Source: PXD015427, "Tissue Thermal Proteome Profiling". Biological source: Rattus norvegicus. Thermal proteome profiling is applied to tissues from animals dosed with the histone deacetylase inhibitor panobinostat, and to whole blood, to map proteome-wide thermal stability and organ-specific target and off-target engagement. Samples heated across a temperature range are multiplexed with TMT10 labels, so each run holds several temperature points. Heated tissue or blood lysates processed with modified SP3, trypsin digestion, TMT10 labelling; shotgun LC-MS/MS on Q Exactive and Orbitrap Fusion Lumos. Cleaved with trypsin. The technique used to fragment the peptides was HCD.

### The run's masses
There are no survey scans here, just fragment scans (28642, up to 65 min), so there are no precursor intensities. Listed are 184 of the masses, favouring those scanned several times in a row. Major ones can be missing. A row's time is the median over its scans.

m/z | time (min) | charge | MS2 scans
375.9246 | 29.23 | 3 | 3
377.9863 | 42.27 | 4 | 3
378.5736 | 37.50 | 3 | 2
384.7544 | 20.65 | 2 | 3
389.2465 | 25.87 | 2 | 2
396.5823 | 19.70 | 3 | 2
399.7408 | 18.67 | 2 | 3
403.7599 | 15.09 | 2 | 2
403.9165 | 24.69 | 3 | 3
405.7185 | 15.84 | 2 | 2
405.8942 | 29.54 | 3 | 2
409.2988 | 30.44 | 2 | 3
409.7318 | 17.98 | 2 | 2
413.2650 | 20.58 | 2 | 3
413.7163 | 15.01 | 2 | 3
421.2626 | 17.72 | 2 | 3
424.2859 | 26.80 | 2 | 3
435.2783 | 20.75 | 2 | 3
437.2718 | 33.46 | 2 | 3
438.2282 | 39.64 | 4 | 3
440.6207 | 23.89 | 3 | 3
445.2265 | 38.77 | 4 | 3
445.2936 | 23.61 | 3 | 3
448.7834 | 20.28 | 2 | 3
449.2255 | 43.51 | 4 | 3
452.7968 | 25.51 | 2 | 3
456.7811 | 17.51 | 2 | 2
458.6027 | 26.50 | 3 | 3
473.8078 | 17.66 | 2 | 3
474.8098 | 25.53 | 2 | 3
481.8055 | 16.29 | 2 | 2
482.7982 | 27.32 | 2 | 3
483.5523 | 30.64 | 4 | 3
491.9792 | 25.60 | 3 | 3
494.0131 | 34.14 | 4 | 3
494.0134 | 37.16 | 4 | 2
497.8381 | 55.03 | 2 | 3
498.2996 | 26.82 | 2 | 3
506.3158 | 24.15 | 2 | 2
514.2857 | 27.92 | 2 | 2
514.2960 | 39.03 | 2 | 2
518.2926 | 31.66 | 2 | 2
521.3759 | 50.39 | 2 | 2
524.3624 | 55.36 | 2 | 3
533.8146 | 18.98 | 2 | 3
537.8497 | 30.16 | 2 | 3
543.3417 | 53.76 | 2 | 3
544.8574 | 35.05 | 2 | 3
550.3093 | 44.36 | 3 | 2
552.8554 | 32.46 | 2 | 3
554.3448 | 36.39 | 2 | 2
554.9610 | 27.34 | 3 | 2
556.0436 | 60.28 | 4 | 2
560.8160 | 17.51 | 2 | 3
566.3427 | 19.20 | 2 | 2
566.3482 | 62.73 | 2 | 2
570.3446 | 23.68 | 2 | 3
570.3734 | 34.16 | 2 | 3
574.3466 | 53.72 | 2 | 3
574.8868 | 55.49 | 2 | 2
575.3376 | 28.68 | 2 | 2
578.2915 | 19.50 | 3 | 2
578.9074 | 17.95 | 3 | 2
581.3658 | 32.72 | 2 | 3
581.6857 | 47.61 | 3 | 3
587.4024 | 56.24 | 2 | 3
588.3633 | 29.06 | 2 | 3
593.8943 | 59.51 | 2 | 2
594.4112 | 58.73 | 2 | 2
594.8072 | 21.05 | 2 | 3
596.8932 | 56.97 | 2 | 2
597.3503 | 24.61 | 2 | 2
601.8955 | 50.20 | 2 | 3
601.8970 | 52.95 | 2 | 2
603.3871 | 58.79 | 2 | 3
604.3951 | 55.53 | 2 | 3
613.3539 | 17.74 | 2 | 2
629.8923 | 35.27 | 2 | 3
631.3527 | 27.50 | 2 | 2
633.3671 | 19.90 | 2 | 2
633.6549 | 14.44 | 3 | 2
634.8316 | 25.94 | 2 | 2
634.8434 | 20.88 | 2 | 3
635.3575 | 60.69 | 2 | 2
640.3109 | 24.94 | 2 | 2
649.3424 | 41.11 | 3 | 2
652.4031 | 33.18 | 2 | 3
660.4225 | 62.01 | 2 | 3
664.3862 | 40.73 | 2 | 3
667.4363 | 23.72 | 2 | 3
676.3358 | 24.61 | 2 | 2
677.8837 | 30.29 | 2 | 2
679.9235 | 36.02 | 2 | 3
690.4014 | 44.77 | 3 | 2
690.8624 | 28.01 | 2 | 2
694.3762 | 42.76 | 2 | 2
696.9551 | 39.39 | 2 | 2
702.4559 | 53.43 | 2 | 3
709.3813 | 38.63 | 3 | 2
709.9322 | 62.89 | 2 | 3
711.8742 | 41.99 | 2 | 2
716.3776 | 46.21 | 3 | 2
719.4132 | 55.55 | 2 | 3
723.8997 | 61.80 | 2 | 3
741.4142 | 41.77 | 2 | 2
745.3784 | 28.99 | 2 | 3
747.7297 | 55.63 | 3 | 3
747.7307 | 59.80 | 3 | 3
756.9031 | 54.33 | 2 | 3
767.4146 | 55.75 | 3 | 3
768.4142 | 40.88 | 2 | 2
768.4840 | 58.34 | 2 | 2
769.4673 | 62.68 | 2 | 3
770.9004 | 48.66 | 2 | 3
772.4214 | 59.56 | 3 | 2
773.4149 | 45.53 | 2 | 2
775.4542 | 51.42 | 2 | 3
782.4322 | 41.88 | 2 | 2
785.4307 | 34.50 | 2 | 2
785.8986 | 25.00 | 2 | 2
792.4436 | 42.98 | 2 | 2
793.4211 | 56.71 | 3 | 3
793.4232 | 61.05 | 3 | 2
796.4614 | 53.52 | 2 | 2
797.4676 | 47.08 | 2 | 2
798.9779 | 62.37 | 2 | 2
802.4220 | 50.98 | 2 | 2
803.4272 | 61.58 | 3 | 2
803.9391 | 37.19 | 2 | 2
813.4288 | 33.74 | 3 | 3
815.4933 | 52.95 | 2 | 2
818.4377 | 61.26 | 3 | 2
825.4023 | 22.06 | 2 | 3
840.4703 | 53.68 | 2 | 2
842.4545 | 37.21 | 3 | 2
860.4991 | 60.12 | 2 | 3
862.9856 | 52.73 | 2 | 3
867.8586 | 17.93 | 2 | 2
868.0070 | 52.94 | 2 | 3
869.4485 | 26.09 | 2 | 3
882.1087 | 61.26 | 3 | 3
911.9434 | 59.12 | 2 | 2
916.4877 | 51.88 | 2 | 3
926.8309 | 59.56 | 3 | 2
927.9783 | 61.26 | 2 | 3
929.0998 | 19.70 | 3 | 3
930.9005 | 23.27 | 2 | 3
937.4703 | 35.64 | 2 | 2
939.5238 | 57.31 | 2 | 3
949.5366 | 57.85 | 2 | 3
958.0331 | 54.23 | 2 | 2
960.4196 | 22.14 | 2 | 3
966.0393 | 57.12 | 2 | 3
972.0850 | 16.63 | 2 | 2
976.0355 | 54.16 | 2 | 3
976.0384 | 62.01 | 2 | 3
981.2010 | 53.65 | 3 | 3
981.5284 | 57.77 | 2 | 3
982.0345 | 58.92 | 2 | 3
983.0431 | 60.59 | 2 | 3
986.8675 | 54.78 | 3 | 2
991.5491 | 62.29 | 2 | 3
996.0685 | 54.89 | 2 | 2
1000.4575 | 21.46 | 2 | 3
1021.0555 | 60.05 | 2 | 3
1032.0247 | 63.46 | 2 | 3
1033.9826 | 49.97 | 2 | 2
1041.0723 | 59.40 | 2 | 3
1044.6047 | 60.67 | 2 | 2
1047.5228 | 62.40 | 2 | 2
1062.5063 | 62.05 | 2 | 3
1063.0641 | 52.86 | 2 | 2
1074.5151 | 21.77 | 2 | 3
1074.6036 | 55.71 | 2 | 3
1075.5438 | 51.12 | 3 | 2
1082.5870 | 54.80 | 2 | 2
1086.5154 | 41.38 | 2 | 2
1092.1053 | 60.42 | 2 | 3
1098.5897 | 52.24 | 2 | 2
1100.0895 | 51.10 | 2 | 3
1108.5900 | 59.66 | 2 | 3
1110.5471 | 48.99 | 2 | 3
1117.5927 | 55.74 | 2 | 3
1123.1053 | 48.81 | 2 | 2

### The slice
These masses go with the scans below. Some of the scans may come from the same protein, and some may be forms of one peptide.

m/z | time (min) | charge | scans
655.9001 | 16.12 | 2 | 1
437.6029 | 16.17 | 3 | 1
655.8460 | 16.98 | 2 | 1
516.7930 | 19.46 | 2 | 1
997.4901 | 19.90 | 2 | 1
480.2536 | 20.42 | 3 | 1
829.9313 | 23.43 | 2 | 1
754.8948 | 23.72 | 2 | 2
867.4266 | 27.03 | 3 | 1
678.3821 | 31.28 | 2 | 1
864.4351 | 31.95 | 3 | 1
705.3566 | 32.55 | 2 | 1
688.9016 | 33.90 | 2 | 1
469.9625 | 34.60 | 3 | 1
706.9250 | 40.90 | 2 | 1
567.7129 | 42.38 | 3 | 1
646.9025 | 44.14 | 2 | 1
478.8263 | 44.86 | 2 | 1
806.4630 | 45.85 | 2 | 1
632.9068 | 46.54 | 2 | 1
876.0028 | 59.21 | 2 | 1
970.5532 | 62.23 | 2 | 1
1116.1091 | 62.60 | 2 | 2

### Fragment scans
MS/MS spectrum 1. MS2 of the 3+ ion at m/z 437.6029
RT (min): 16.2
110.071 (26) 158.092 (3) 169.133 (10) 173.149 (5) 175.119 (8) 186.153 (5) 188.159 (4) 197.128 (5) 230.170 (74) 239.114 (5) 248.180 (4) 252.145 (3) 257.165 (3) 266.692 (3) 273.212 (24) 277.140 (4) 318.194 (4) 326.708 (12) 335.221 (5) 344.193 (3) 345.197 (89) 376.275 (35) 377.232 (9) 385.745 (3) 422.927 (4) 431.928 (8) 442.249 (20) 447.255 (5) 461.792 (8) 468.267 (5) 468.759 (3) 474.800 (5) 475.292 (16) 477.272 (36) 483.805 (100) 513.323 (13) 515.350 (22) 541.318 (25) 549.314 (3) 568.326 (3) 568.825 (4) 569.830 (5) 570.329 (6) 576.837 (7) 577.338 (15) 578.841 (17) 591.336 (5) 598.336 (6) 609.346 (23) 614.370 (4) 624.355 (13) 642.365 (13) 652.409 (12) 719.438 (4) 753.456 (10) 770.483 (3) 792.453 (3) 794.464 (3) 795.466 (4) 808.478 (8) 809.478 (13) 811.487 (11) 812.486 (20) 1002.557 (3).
Sequence: (tmt)-DPVTHRK(tmt) (99%)
Protein: Similar to RIKEN cDNA 1700029H14, isoform CRA_c (C16h13orf46, F7FH50)
Annotation:
m/z 110.071: imm(H)
m/z 169.133: internal PV-CO
m/z 197.128: internal PV
m/z 230.170: cleaved tag
m/z 239.114: internal TH
m/z 266.692: y2²⁺
m/z 326.708: y3-NH3²⁺
m/z 335.221: y3²⁺
m/z 345.197: b1
m/z 376.275: y1
m/z 377.232: y4-NH3²⁺
m/z 385.745: y4²⁺
m/z 431.928: prec-NH3³⁺
m/z 442.249: b2
m/z 468.267: b6²⁺
m/z 474.800: y6-H2O²⁺
m/z 475.292: y6-NH3²⁺
m/z 483.805: y6²⁺
m/z 513.323: a3
m/z 515.350: y2-NH3
m/z 541.318: b3
m/z 591.336: internal PVTHR
m/z 614.370: a4
m/z 624.355: b4-H2O
m/z 642.365: b4
m/z 652.409: y3-NH3
m/z 753.456: y4-NH3
m/z 770.483: y4

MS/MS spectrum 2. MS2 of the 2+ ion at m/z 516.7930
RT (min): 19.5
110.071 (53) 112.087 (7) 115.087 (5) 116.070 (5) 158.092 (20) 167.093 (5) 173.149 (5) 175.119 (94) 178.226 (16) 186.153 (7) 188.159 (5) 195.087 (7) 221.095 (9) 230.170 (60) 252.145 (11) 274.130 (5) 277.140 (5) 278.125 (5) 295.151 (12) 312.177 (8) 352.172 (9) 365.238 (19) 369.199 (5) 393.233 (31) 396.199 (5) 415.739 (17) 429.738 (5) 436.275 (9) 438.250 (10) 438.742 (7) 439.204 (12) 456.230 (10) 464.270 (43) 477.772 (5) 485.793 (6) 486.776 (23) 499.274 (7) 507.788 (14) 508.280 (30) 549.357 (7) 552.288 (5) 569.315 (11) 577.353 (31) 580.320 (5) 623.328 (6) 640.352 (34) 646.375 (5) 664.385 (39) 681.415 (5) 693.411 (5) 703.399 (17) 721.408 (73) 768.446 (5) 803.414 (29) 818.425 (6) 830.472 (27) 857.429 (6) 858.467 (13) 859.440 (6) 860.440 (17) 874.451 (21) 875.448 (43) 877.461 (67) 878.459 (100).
Sequence: (tmt)-YALSGHR (99%)
Protein: Platelet-activating factor acetylhydrolase IB subunit alpha (Pafah1b1, P63004)
Annotation:
m/z 110.071: imm(H)
m/z 112.087: imm(R-NH3)
m/z 158.092: y1-NH3
m/z 167.093: internal GH-CO
m/z 175.119: y1
m/z 195.087: internal GH
m/z 230.170: cleaved tag
m/z 295.151: y2-NH3
m/z 312.177: y2
m/z 352.172: y3-NH3
m/z 365.238: a1
m/z 369.199: y3
m/z 393.233: b1
m/z 429.738: b6²⁺
m/z 436.275: a2
m/z 439.204: y4-NH3
m/z 456.230: y4
m/z 464.270: b2
m/z 507.788: prec-H2O²⁺
m/z 508.280: prec-NH3²⁺
m/z 549.357: a3
m/z 552.288: y5-NH3
m/z 569.315: y5
m/z 577.353: b3
m/z 623.328: y6-NH3
m/z 640.352: y6
m/z 646.375: b4-H2O
m/z 664.385: b4
m/z 693.411: a5
m/z 703.399: b5-H2O
m/z 721.408: b5
m/z 830.472: a6
m/z 858.467: b6

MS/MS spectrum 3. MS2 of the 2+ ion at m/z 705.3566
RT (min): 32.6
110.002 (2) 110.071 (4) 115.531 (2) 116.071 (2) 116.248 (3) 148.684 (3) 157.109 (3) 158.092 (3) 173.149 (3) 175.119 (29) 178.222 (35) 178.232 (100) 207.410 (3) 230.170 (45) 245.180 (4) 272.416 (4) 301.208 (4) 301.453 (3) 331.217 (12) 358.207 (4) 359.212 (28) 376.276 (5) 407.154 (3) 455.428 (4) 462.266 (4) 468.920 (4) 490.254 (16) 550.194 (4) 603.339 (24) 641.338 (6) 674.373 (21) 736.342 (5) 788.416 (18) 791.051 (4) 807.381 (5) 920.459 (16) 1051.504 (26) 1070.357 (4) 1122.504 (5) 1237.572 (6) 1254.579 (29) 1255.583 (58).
Sequence: (tmt)-EMLANC(cam)SSLR (99%)
Protein: Leucine--tRNA ligase, cytoplasmic (Lars1, Q5PPJ6)
Annotation:
m/z 157.109: y1-H2O
m/z 158.092: y1-NH3
m/z 175.119: y1
m/z 230.170: cleaved tag
m/z 331.217: a1
m/z 358.207: y3-NH3
m/z 359.212: b1
m/z 462.266: y4
m/z 490.254: b2
m/z 603.339: b3
m/z 674.373: b4
m/z 736.342: y6
m/z 788.416: b5
m/z 807.381: y7
m/z 920.459: y8
m/z 1051.504: y9
m/z 1122.504: b8

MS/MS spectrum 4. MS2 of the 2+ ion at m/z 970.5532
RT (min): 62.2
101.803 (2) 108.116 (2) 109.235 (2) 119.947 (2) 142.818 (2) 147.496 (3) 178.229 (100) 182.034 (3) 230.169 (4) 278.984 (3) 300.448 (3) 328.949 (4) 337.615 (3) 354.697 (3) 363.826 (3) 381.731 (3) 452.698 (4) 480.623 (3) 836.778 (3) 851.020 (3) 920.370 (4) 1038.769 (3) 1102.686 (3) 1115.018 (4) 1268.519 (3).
Sequence: no reliable match

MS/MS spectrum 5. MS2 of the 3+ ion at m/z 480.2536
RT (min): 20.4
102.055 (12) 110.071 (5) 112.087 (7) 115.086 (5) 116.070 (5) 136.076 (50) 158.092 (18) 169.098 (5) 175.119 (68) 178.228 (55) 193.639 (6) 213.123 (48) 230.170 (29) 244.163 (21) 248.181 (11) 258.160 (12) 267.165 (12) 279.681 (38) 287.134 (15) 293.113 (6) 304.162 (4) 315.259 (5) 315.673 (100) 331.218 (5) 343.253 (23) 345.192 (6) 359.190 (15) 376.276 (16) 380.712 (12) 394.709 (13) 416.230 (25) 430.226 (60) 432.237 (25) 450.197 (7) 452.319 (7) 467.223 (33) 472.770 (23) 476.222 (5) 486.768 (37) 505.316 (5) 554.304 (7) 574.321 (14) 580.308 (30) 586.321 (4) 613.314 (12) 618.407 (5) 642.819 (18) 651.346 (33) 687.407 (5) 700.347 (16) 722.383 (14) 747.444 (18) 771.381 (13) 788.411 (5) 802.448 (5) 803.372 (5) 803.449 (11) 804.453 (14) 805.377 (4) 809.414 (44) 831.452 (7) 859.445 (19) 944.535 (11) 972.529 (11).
Sequence: (tmt)-REDSAALYER (99%)
Protein: Dimethylglycine dehydrogenase, mitochondrial (Dmgdh, Q63342)
Annotation:
m/z 102.055: imm(E)
m/z 112.087: imm(R-NH3)
m/z 136.076: imm(Y)
m/z 158.092: y1-NH3
m/z 175.119: y1
m/z 193.639: b1²⁺
m/z 230.170: cleaved tag
m/z 258.160: b2²⁺
m/z 287.134: y2-NH3
m/z 293.113: internal YE
m/z 304.162: y2
m/z 315.673: b3²⁺
m/z 359.190: b4²⁺
m/z 394.709: b5²⁺
m/z 430.226: b6²⁺
m/z 450.197: y3-NH3
m/z 467.223: y3
m/z 486.768: b7²⁺
m/z 580.308: y4
m/z 613.314: b3-NH3
m/z 651.346: y5
m/z 700.347: b4-NH3
m/z 722.383: y6
m/z 771.381: b5-NH3
m/z 788.411: b5
m/z 809.414: y7
m/z 831.452: a6
m/z 859.445: b6
m/z 944.535: a7
m/z 972.529: b7

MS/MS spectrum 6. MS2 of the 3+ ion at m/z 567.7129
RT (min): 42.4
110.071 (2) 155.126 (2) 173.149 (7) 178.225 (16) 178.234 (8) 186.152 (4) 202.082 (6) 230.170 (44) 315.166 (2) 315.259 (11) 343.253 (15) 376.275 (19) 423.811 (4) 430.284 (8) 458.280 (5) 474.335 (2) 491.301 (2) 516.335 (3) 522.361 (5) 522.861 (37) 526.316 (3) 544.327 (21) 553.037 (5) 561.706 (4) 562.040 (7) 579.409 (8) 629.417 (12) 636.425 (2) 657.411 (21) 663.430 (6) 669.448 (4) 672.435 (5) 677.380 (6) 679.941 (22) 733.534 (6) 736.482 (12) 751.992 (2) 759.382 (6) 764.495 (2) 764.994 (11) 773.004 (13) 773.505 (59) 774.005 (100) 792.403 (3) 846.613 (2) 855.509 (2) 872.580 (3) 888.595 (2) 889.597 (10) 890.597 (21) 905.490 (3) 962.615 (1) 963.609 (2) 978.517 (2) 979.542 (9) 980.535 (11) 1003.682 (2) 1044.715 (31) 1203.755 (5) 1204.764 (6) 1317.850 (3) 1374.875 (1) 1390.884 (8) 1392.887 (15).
Sequence: (tmt)-ISNIPTIK(tmt)K(tmt) (99%)
Protein: Glutathione S-transferase alpha-4 (Gsta4, P14942)
Annotation:
m/z 230.170: cleaved tag
m/z 315.166: internal SNI
m/z 315.259: a1
m/z 343.253: b1
m/z 376.275: y1
m/z 423.811: y3²⁺
m/z 430.284: b2
m/z 474.335: y4²⁺
m/z 516.335: a3
m/z 522.861: y5²⁺
m/z 526.316: b3-H2O
m/z 544.327: b3
m/z 561.706: prec-H2O³⁺
m/z 562.040: prec-NH3³⁺
m/z 579.409: y6²⁺
m/z 629.417: a4
m/z 636.425: y7²⁺
m/z 657.411: b4
m/z 663.430: b8²⁺
m/z 669.448: internal PTIK(tmt)
m/z 679.941: y8²⁺
m/z 733.534: y2
m/z 846.613: y3
m/z 855.509: b6
m/z 1044.715: y5

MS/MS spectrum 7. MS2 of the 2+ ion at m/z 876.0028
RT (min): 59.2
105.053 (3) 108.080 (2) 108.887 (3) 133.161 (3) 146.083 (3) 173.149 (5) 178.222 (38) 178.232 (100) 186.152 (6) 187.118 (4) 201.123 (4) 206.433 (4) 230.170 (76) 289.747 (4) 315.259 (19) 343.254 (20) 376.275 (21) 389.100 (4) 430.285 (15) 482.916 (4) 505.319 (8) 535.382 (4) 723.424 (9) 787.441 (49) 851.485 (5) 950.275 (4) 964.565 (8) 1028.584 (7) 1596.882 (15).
Sequence: (tmt)-ISLEDIQAFEK(tmt) (99%)
Protein: DnaJ heat shock protein family (Hsp40) member C9 (Dnajc9, A0ABK0KXH0)
Annotation:
m/z 230.170: cleaved tag
m/z 315.259: a1
m/z 343.254: b1
m/z 376.275: y1
m/z 430.285: b2
m/z 505.319: y2
m/z 723.424: y4
m/z 787.441: b5
m/z 851.485: y5
m/z 964.565: y6
m/z 1028.584: b7

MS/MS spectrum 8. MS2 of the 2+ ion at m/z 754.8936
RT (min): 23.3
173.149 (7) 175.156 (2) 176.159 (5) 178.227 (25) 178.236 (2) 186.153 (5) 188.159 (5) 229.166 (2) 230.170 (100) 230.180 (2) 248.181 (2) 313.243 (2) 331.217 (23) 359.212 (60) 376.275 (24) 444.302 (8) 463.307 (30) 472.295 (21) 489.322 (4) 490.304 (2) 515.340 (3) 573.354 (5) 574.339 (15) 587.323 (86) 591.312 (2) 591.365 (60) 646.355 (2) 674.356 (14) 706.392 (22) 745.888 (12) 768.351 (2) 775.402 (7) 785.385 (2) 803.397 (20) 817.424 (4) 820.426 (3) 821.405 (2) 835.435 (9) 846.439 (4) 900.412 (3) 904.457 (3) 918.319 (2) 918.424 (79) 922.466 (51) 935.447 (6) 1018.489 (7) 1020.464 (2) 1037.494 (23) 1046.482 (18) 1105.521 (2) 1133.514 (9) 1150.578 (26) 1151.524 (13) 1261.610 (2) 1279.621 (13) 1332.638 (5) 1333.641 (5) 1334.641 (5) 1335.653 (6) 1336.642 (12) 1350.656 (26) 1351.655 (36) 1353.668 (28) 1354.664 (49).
Sequence: (tmt)-ELDSEDQSK(tmt) (99%)
Protein: Similar to RIKEN cDNA 1700029H14, isoform CRA_c (C16h13orf46, F7FH50)
Annotation:
m/z 230.170: cleaved tag
m/z 331.217: a1
m/z 359.212: b1
m/z 376.275: y1
m/z 444.302: a2
m/z 463.307: y2
m/z 472.295: b2
m/z 573.354: y3-H2O
m/z 574.339: y3-NH3
m/z 587.323: b3
m/z 591.365: y3
m/z 646.355: a4
m/z 674.356: b4
m/z 706.392: y4
m/z 745.888: prec-H2O²⁺
m/z 775.402: a5
m/z 785.385: b5-H2O
m/z 803.397: b5
m/z 817.424: y5-H2O
m/z 835.435: y5
m/z 900.412: b6-H2O
m/z 904.457: y6-H2O
m/z 918.424: b6
m/z 922.466: y6
m/z 1018.489: a7
m/z 1020.464: y7-NH3
m/z 1037.494: y7
m/z 1046.482: b7
m/z 1105.521: a8
m/z 1133.514: b8
m/z 1150.578: y8

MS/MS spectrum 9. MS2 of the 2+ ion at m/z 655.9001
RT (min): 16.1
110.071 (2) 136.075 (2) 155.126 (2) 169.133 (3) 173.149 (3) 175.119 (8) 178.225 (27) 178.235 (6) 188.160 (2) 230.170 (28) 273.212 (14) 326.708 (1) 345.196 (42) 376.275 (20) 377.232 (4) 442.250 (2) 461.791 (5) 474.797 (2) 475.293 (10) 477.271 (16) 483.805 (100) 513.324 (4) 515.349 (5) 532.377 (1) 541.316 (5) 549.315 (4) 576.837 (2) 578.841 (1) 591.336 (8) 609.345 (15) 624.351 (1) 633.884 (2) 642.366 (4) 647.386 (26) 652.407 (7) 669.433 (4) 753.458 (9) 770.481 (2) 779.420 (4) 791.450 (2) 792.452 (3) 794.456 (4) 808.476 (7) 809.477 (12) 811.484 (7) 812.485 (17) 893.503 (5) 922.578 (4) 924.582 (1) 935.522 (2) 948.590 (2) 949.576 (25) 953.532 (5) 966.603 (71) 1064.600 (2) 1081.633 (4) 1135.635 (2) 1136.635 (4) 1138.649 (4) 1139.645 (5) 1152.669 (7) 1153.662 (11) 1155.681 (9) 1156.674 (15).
Same neutral mass as scan 1, in a different charge state and at about the same time. Shared peaks include that scan's b1, b2, b3, b4, y1, y4 and y6²⁺.
Sequence: (tmt)-DPVTHRK(tmt) (99%)
Protein: Similar to RIKEN cDNA 1700029H14, isoform CRA_c (C16h13orf46, F7FH50)
Annotation:
m/z 110.071: imm(H)
m/z 230.170: cleaved tag
m/z 345.196: b1
m/z 376.275: y1
m/z 377.232: y4-NH3²⁺
m/z 442.250: b2
m/z 474.797: y6-H2O²⁺
m/z 475.293: y6-NH3²⁺
m/z 483.805: y6²⁺
m/z 513.324: a3
m/z 515.349: y2-NH3
m/z 532.377: y2
m/z 541.316: b3
m/z 591.336: internal PVTHR
m/z 624.351: b4-H2O
m/z 642.366: b4
m/z 647.386: prec-NH3²⁺
m/z 652.407: y3-NH3
m/z 669.433: y3
m/z 753.458: y4-NH3
m/z 770.481: y4
m/z 779.420: b5
m/z 935.522: b6
m/z 948.590: y6-H2O
m/z 949.576: y6-NH3
m/z 966.603: y6

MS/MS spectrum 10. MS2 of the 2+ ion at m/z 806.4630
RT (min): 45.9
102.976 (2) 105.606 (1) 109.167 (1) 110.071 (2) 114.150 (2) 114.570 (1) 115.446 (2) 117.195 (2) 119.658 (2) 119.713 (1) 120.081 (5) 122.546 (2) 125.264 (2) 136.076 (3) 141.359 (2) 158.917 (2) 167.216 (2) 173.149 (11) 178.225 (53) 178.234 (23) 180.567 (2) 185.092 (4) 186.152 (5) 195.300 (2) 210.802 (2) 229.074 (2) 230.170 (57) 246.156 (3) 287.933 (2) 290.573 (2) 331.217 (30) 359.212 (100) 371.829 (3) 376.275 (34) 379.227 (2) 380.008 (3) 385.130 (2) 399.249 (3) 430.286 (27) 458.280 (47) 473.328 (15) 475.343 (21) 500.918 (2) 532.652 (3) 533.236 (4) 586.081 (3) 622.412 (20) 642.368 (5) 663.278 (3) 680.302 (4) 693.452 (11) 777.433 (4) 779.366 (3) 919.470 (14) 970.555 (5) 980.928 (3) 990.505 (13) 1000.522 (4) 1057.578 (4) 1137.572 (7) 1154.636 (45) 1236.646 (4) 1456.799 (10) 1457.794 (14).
Sequence: (tmt)-EVPSYNAFVK(tmt) (99%)
Protein: DnaJ heat shock protein family (Hsp40) member C9 (Dnajc9, A0ABK0KXH0)
Annotation:
m/z 120.081: imm(F)
m/z 136.076: imm(Y)
m/z 185.092: internal PS
m/z 230.170: cleaved tag
m/z 331.217: a1
m/z 359.212: b1
m/z 376.275: y1
m/z 430.286: a2
m/z 458.280: b2
m/z 475.343: y2
m/z 533.236: internal PSYNA
m/z 622.412: y3
m/z 642.368: b4
m/z 680.302: internal PSYNAF
m/z 693.452: y4
m/z 919.470: b6
m/z 970.555: y6
m/z 990.505: b7
m/z 1057.578: y7
m/z 1137.572: b8
m/z 1154.636: y8
m/z 1236.646: b9

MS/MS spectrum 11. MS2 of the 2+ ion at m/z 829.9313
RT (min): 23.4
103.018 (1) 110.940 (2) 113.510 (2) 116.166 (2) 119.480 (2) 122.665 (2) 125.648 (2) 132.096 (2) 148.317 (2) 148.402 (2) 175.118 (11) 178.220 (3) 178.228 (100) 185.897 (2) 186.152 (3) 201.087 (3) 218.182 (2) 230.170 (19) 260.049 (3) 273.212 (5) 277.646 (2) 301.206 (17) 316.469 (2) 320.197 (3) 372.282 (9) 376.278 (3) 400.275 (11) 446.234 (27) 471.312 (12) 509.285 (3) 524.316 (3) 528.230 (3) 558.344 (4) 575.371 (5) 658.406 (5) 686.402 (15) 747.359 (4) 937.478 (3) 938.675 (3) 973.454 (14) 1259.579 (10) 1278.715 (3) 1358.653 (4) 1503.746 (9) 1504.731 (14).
Sequence: (tmt)-AVASQPESVDAAER (99%)
Protein: 4'-phosphopantetheine phosphatase (Pank4, Q923S8)
Annotation:
m/z 175.118: y1
m/z 230.170: cleaved tag
m/z 273.212: a1
m/z 301.206: b1
m/z 372.282: a2
m/z 400.275: b2
m/z 446.234: y4
m/z 471.312: b3
m/z 528.230: internal PESVD
m/z 558.344: b4
m/z 658.406: a5
m/z 686.402: b5
m/z 747.359: y7
m/z 973.454: y9
m/z 1259.579: y12
m/z 1358.653: y13

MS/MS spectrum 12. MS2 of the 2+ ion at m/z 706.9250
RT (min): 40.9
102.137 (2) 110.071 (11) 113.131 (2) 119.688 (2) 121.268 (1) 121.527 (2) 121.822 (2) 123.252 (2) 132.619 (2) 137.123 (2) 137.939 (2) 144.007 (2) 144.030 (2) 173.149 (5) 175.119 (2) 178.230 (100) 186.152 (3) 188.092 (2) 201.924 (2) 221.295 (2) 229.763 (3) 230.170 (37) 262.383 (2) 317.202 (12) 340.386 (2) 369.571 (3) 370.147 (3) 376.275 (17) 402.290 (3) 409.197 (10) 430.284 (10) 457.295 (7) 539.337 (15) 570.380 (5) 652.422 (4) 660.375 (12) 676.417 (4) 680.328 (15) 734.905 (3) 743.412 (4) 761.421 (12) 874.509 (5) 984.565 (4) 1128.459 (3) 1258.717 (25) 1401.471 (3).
Sequence: (tmt)-SLTETIYK(tmt) (99%)
Protein: RNA methyltransferase (Mepce, G3V656)
Annotation:
m/z 230.170: cleaved tag
m/z 317.202: b1
m/z 376.275: y1
m/z 402.290: a2
m/z 430.284: b2
m/z 539.337: y2
m/z 652.422: y3
m/z 660.375: b4
m/z 743.412: b5-H2O
m/z 761.421: b5
m/z 874.509: b6

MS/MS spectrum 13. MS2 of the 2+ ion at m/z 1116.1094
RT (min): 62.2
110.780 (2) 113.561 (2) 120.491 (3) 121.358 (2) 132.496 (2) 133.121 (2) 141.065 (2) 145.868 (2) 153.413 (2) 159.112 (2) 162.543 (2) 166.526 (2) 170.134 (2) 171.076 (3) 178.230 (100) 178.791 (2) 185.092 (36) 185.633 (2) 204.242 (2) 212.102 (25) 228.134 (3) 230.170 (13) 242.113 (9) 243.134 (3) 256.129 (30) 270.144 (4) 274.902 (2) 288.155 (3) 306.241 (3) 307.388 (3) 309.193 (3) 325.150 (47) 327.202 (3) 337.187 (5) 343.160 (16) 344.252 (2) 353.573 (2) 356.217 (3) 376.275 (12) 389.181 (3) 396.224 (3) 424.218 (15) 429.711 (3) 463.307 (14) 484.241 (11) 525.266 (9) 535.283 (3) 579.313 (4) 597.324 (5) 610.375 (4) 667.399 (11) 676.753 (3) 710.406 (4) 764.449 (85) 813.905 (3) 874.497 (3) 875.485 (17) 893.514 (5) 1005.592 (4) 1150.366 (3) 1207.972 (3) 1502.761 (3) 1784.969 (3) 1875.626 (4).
Sequence: (ac)-AAASVTSPGSLELLQPGFSK(tmt) (90%)
Protein: TNF receptor-associated factor (Traf2, B5DFH7)
Annotation:
m/z 185.092: b2
m/z 228.134: a3
m/z 230.170: cleaved tag
m/z 242.113: internal SPG
m/z 243.134: internal LE
m/z 256.129: b3
m/z 270.144: internal SVT-H2O
m/z 288.155: internal SVT
m/z 325.150: b4-H2O
m/z 343.160: b4
m/z 356.217: internal LEL
m/z 376.275: y1
m/z 389.181: internal PGFS
m/z 396.224: internal LQPG
m/z 424.218: b5-H2O
m/z 463.307: y2
m/z 484.241: internal PGSLE
m/z 525.266: b6-H2O
m/z 597.324: internal PGSLEL
m/z 610.375: y3
m/z 667.399: y4
m/z 764.449: y5
m/z 874.497: y6-H2O
m/z 875.485: y6-NH3
m/z 1005.592: y7

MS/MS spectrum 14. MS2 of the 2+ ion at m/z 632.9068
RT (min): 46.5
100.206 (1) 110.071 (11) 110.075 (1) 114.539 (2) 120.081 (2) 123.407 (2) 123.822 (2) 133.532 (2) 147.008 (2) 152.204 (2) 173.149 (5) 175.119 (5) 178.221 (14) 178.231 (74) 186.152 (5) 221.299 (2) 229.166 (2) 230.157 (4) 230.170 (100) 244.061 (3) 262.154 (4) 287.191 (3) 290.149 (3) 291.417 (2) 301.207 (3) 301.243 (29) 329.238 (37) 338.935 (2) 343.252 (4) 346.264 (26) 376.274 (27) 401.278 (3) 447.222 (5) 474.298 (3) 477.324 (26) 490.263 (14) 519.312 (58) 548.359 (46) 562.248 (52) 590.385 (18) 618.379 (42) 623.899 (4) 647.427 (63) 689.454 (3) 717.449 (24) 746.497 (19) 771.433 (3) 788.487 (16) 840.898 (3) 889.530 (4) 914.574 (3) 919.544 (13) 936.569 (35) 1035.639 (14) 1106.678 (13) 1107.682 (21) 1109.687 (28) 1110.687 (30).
Sequence: (tmt)-VW(kyn)VVATK(tmt) (90%)
Protein: Platelet-activating factor acetylhydrolase IB subunit alpha (Pafah1b1, P63004)
Annotation:
m/z 230.170: cleaved tag
m/z 262.154: internal W(kyn)V-CO
m/z 290.149: internal W(kyn)V
m/z 301.243: a1
m/z 329.238: b1
m/z 376.274: y1
m/z 477.324: y2
m/z 519.312: b2
m/z 548.359: y3
m/z 590.385: a3
m/z 618.379: b3
m/z 623.899: prec-H2O²⁺
m/z 647.427: y4
m/z 689.454: a4
m/z 717.449: b4
m/z 746.497: y5
m/z 788.487: b5
m/z 889.530: b6
m/z 919.544: y6-NH3
m/z 936.569: y6

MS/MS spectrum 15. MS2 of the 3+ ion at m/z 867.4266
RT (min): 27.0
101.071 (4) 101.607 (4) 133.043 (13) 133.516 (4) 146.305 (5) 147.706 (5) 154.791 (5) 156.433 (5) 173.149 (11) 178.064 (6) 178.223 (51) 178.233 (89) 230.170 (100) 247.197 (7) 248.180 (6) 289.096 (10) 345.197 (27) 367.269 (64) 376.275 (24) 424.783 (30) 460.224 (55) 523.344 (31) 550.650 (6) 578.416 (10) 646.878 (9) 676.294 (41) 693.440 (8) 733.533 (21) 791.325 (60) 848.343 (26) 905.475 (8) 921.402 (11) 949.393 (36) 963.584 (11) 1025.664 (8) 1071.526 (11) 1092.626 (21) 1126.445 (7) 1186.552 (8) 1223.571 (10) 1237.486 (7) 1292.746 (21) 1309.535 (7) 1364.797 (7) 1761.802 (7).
Sequence: (tmt)-N(deam)DTDDGTC(cam)QASLEDDK(tmt)K(tmt) (99%)
Protein: Similar to RIKEN cDNA 1700029H14, isoform CRA_c (C16h13orf46, F7FH50)
Annotation:
m/z 101.071: imm(Q)
m/z 133.043: imm(C(cam))
m/z 230.170: cleaved tag
m/z 289.096: internal C(cam)Q
m/z 345.197: b1
m/z 367.269: y2²⁺
m/z 376.275: y1
m/z 424.783: y3²⁺
m/z 460.224: b2
m/z 646.878: y7²⁺
m/z 676.294: b4
m/z 733.533: y2
m/z 791.325: b5
m/z 848.343: b6
m/z 905.475: y12²⁺
m/z 921.402: a7
m/z 949.393: b7
m/z 963.584: y4
m/z 1092.626: y5
m/z 1237.486: b9
m/z 1292.746: y7

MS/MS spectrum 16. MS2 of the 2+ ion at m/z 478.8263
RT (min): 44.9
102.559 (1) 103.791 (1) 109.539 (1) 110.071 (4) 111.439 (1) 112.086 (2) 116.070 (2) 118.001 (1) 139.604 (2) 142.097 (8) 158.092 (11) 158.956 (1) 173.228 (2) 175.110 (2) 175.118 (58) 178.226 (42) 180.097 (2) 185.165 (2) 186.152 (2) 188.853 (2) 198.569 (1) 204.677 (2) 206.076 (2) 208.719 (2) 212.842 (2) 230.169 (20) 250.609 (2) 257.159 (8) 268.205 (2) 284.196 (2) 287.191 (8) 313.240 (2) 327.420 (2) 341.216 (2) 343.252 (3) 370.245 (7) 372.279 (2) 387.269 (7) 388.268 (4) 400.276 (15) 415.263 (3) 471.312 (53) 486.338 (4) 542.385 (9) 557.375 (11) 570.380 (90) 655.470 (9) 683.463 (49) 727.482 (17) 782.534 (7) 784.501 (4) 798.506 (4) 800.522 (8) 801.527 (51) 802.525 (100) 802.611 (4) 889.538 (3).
Sequence: (tmt)-GLAVLVR (99%)
Protein: 4'-phosphopantetheine phosphatase (Pank4, Q923S8)
Annotation:
m/z 112.086: imm(R-NH3)
m/z 158.092: y1-NH3
m/z 175.118: y1
m/z 230.169: cleaved tag
m/z 257.159: y2-NH3
m/z 284.196: internal LAV
m/z 287.191: b1
m/z 370.245: y3-NH3
m/z 372.279: a2
m/z 387.269: y3
m/z 400.276: b2
m/z 471.312: b3
m/z 486.338: y4
m/z 542.385: a4
m/z 557.375: y5
m/z 570.380: b4
m/z 655.470: a5
m/z 683.463: b5
m/z 782.534: b6

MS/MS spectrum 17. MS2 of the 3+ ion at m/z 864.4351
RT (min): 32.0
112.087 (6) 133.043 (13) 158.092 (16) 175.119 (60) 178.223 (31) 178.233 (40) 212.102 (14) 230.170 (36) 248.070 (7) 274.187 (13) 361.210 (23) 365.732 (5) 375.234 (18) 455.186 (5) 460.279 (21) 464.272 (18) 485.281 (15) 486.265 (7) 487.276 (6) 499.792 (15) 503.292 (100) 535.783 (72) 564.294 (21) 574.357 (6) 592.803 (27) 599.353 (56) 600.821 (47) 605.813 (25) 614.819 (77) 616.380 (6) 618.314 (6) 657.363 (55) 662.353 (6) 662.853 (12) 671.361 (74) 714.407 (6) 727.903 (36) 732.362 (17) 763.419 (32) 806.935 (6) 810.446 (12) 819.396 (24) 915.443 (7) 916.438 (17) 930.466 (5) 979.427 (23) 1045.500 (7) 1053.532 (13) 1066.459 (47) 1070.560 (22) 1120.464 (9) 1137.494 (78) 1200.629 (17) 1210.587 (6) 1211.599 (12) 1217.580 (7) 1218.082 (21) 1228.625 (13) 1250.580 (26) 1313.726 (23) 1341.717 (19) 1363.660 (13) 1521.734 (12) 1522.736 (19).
Sequence: (tmt)-MVRPNQDGTLIASC(cam)SNDQTVR (99%)
Protein: Platelet-activating factor acetylhydrolase IB subunit alpha (Pafah1b1, P63004)
Annotation:
m/z 112.087: imm(R-NH3)
m/z 133.043: imm(C(cam))
m/z 158.092: y1-NH3
m/z 175.119: y1
m/z 212.102: internal PN
m/z 230.170: cleaved tag
m/z 248.070: internal SC(cam)
m/z 274.187: y2
m/z 361.210: b1
m/z 375.234: y3
m/z 455.186: internal PNQD
m/z 460.279: b2
m/z 485.281: y4-H2O
m/z 486.265: y4-NH3
m/z 503.292: y4
m/z 535.783: b7²⁺
m/z 564.294: b8²⁺
m/z 599.353: b3-NH3
m/z 605.813: b9-H2O²⁺
m/z 614.819: b9²⁺
m/z 616.380: b3
m/z 618.314: y5
m/z 662.353: b10-H2O²⁺
m/z 662.853: b10-NH3²⁺
m/z 671.361: b10²⁺
m/z 727.903: b11²⁺
m/z 732.362: y6
m/z 763.419: b12²⁺
m/z 806.935: b13²⁺
m/z 810.446: b5-NH3
m/z 819.396: y7
m/z 930.466: b15²⁺
m/z 979.427: y8
m/z 1053.532: b7-NH3
m/z 1066.459: y9
m/z 1070.560: b7
m/z 1120.464: y10-NH3
m/z 1137.494: y10
m/z 1200.629: a9
m/z 1211.599: b9-NH3
m/z 1228.625: b9
m/z 1250.580: y11
m/z 1313.726: a10
m/z 1341.717: b10
m/z 1363.660: y12
m/z 1521.734: y14
m/z 1522.736: y14+i

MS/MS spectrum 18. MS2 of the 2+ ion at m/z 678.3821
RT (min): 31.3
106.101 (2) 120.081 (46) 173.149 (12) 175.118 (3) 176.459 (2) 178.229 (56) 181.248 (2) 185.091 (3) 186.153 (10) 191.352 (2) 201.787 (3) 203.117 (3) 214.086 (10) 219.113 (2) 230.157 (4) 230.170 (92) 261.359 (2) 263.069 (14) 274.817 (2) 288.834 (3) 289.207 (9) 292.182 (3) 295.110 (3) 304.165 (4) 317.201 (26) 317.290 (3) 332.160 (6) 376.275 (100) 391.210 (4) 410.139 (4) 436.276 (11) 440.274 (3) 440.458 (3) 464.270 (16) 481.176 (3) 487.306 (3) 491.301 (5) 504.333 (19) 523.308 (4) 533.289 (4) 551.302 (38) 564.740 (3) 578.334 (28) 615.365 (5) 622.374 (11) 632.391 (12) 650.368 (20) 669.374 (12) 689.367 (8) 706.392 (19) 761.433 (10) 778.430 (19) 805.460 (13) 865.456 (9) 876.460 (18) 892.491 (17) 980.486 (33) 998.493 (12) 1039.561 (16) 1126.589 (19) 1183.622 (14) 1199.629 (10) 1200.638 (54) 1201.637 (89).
Sequence: (tmt)-SFSVQSDK(tmt) (99%)
Protein: Neurobeachin-like 1 (Nbeal1, A0A8I6AQT8)
Annotation:
m/z 120.081: imm(F)
m/z 230.170: cleaved tag
m/z 289.207: a1
m/z 317.201: b1
m/z 376.275: y1
m/z 436.276: a2
m/z 464.270: b2
m/z 491.301: y2
m/z 523.308: a3
m/z 533.289: b3-H2O
m/z 551.302: b3
m/z 578.334: y3
m/z 622.374: a4
m/z 650.368: b4
m/z 669.374: prec-H2O²⁺
m/z 689.367: y4-NH3
m/z 706.392: y4
m/z 778.430: b5
m/z 805.460: y5
m/z 865.456: b6
m/z 892.491: y6
m/z 980.486: b7
m/z 1039.561: y7

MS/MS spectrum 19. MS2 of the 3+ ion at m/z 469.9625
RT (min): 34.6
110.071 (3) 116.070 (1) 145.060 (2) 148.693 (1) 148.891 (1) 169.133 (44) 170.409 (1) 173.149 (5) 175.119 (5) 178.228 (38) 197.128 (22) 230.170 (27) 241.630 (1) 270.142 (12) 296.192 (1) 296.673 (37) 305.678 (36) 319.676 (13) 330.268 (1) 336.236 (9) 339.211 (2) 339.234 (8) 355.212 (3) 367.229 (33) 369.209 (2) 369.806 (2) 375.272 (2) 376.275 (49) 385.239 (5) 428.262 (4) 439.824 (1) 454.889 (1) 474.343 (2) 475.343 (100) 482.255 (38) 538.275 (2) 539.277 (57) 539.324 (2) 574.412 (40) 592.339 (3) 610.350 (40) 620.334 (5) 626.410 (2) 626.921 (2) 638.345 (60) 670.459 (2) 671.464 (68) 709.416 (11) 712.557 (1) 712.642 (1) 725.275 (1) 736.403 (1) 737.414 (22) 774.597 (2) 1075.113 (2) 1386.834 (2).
Sequence: (tmt)-HN(deam)GVVPVVK(tmt) (99%)
Protein: Leucine--tRNA ligase, cytoplasmic (Lars1, Q5PPJ6)
Annotation:
m/z 110.071: imm(H)
m/z 169.133: internal VP-CO
m/z 197.128: internal VP
m/z 230.170: cleaved tag
m/z 241.630: b2²⁺
m/z 270.142: b3²⁺
m/z 319.676: b4²⁺
m/z 336.236: y4²⁺
m/z 339.234: a1
m/z 367.229: b1
m/z 369.209: b5²⁺
m/z 376.275: y1
m/z 475.343: y2
m/z 482.255: b2
m/z 539.277: b3
m/z 574.412: y3
m/z 610.350: a4
m/z 620.334: b4-H2O
m/z 638.345: b4
m/z 671.464: y4
m/z 709.416: a5
m/z 737.414: b5

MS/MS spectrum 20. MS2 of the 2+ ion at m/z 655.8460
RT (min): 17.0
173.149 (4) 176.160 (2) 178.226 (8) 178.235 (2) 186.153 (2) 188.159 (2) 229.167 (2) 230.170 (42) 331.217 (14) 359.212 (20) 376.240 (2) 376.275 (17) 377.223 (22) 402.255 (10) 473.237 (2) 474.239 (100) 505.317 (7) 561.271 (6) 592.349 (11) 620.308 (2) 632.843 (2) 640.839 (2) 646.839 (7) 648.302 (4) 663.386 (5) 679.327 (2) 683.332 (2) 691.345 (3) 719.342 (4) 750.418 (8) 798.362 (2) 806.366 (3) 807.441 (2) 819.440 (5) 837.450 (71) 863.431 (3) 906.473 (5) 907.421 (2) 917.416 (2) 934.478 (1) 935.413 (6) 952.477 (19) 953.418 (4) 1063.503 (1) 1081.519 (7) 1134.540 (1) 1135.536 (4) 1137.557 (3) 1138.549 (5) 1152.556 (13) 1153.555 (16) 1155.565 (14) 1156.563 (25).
Sequence: (tmt)-EN(deam)SSASEK(tmt) (99%)
Protein: Similar to RIKEN cDNA 1700029H14, isoform CRA_c (C16h13orf46, F7FH50)
Annotation:
m/z 230.170: cleaved tag
m/z 331.217: a1
m/z 359.212: b1
m/z 376.275: y1
m/z 474.239: b2
m/z 505.317: y2
m/z 561.271: b3
m/z 592.349: y3
m/z 620.308: a4
m/z 646.839: prec-H2O²⁺
m/z 648.302: b4
m/z 663.386: y4
m/z 691.345: a5
m/z 719.342: b5
m/z 750.418: y5
m/z 806.366: b6
m/z 819.440: y6-H2O
m/z 837.450: y6
m/z 907.421: a7
m/z 935.413: b7
m/z 952.477: y7

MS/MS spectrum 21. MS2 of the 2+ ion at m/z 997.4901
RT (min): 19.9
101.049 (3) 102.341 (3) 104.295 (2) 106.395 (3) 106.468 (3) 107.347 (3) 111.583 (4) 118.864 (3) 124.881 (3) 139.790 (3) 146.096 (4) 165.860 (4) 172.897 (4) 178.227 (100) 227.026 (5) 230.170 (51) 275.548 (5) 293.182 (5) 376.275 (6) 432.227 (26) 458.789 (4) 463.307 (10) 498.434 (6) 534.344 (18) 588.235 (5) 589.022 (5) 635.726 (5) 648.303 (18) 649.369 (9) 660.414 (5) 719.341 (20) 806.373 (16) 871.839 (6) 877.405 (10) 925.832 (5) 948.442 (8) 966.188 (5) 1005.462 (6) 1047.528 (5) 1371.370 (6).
Sequence: (tmt)-SDSEASAAGPQDDASK(tmt) (99%)
Protein: Similar to RIKEN cDNA 1700029H14, isoform CRA_c (C16h13orf46, F7FH50)
Annotation:
m/z 230.170: cleaved tag
m/z 376.275: y1
m/z 432.227: b2
m/z 463.307: y2
m/z 534.344: y3
m/z 648.303: b4
m/z 649.369: y4
m/z 719.341: b5
m/z 806.373: b6
m/z 877.405: b7
m/z 948.442: b8
m/z 1005.462: b9

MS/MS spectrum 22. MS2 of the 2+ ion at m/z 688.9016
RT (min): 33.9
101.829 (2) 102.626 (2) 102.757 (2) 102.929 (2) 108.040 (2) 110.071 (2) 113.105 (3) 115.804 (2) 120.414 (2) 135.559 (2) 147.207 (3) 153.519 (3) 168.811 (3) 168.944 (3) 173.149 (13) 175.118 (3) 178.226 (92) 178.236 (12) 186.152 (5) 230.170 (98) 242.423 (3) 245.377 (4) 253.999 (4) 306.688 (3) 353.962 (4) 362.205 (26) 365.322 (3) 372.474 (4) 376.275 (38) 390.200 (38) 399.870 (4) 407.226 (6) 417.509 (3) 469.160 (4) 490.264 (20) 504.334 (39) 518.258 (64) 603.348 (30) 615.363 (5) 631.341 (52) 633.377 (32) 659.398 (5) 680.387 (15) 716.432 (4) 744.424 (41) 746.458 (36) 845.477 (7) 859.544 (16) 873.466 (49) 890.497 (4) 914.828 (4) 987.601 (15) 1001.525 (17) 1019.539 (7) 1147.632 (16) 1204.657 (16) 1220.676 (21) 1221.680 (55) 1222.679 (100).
Sequence: (tmt)-C(cam)QILEQK(tmt) (99%)
Protein: TNF receptor-associated factor (Traf2, B5DFH7)
Annotation:
m/z 230.170: cleaved tag
m/z 362.205: a1
m/z 376.275: y1
m/z 390.200: b1
m/z 490.264: a2
m/z 504.334: y2
m/z 518.258: b2
m/z 603.348: a3
m/z 615.363: y3-H2O
m/z 631.341: b3
m/z 633.377: y3
m/z 680.387: prec-NH3²⁺
m/z 716.432: a4
m/z 744.424: b4
m/z 746.458: y4
m/z 845.477: a5
m/z 859.544: y5
m/z 873.466: b5
m/z 987.601: y6
m/z 1001.525: b6

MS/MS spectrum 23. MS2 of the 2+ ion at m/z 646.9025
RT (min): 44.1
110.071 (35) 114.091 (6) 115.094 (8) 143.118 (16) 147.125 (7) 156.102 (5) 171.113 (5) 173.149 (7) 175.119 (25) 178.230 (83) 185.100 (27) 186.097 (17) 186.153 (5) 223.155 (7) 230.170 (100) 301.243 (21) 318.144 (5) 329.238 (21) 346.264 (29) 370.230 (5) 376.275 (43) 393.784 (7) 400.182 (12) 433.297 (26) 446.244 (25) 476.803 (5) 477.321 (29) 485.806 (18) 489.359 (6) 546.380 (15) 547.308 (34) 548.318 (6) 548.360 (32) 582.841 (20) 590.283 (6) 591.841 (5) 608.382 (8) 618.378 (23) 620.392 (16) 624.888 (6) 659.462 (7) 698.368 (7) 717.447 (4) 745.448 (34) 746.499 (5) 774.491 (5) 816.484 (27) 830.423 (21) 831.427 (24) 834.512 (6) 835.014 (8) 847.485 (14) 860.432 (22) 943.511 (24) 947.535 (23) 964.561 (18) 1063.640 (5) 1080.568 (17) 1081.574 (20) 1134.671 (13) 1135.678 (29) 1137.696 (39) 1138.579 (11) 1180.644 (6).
Relative to scan 14, the neutral mass is about 27.99 Da heavier. Shared peaks include scan 14's b1, y1, y2, y3 and y5. Shifted by that mass: that scan's b2 to 547.308, b4 to 745.448, b5 to 816.484, y6 to 964.561.
Sequence: (tmt)-VW(diox)VVATK(tmt) (90%)
Protein: Platelet-activating factor acetylhydrolase IB subunit alpha (Pafah1b1, P63004)
Annotation:
m/z 230.170: cleaved tag
m/z 301.243: a1
m/z 329.238: b1
m/z 376.275: y1
m/z 477.321: y2
m/z 547.308: b2
m/z 548.360: y3
m/z 618.378: a3
m/z 717.447: a4
m/z 745.448: b4
m/z 746.499: y5
m/z 816.484: b5
m/z 947.535: y6-NH3
m/z 964.561: y6

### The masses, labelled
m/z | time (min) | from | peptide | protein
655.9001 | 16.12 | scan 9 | (tmt)-DPVTHRK(tmt) | C16h13orf46
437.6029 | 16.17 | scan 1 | (tmt)-DPVTHRK(tmt) | C16h13orf46
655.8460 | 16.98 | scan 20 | (tmt)-EN(deam)SSASEK(tmt) | C16h13orf46
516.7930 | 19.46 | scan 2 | (tmt)-YALSGHR | Pafah1b1
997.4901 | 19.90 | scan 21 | (tmt)-SDSEASAAGPQDDASK(tmt) | C16h13orf46
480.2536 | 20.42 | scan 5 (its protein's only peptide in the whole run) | (tmt)-REDSAALYER | Dmgdh (rests on one peptide)
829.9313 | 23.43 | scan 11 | (tmt)-AVASQPESVDAAER | Pank4
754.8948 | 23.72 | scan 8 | (tmt)-ELDSEDQSK(tmt) | C16h13orf46
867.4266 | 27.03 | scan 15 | (tmt)-N(deam)DTDDGTC(cam)QASLEDDK(tmt)K(tmt) | C16h13orf46
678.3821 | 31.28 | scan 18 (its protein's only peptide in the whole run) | (tmt)-SFSVQSDK(tmt) | Nbeal1 (rests on one peptide)
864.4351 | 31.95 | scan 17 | (tmt)-MVRPNQDGTLIASC(cam)SNDQTVR | Pafah1b1
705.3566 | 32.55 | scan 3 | (tmt)-EMLANC(cam)SSLR | Lars1
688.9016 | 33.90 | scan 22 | (tmt)-C(cam)QILEQK(tmt) | Traf2
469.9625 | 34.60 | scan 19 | (tmt)-HN(deam)GVVPVVK(tmt) | Lars1
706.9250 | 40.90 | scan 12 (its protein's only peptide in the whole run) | (tmt)-SLTETIYK(tmt) | Mepce (rests on one peptide)
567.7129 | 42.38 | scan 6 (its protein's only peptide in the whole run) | (tmt)-ISNIPTIK(tmt)K(tmt) | Gsta4 (rests on one peptide)
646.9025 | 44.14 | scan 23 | (tmt)-VW(diox)VVATK(tmt) | Pafah1b1
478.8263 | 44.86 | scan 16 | (tmt)-GLAVLVR | Pank4
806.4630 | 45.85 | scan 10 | (tmt)-EVPSYNAFVK(tmt) | Dnajc9
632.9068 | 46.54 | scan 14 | (tmt)-VW(kyn)VVATK(tmt) | Pafah1b1
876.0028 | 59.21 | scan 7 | (tmt)-ISLEDIQAFEK(tmt) | Dnajc9
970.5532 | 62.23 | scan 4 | unlabelled | -
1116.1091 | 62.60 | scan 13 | (ac)-AAASVTSPGSLELLQPGFSK(tmt) | Traf2

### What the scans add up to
- Scans 1, 8, 9, 15, 20 and 21: 5 peptides of Similar to RIKEN cDNA 1700029H14, isoform CRA_c (C16h13orf46, F7FH50). These scans cover residues 4-10, 62-70, 74-90, 111-126 and 209-216 of its 237 residues.
- Scans 2, 14, 17 and 23: 3 peptides of Platelet-activating factor acetylhydrolase IB subunit alpha (Pafah1b1, P63004). These scans cover residues 102-108 and 239-266 of its 410 residues.
- Scans 3 and 19: 2 peptides of Leucine--tRNA ligase, cytoplasmic (Lars1, Q5PPJ6). These scans cover residues 344-352 and 778-787 of its 1178 residues.
- Scans 7 and 10: 2 peptides of DnaJ heat shock protein family (Hsp40) member C9 (Dnajc9, A0ABK0KXH0). These scans cover residues 108-118 and 171-180 of its 293 residues.
- Scans 11 and 16: 2 peptides of 4'-phosphopantetheine phosphatase (Pank4, Q923S8). These scans cover residues 463-476 and 708-714 of its 773 residues.
- Scans 13 and 22: 2 peptides of TNF receptor-associated factor (Traf2, B5DFH7). These scans cover residues 19-38 and 285-291 of its 514 residues.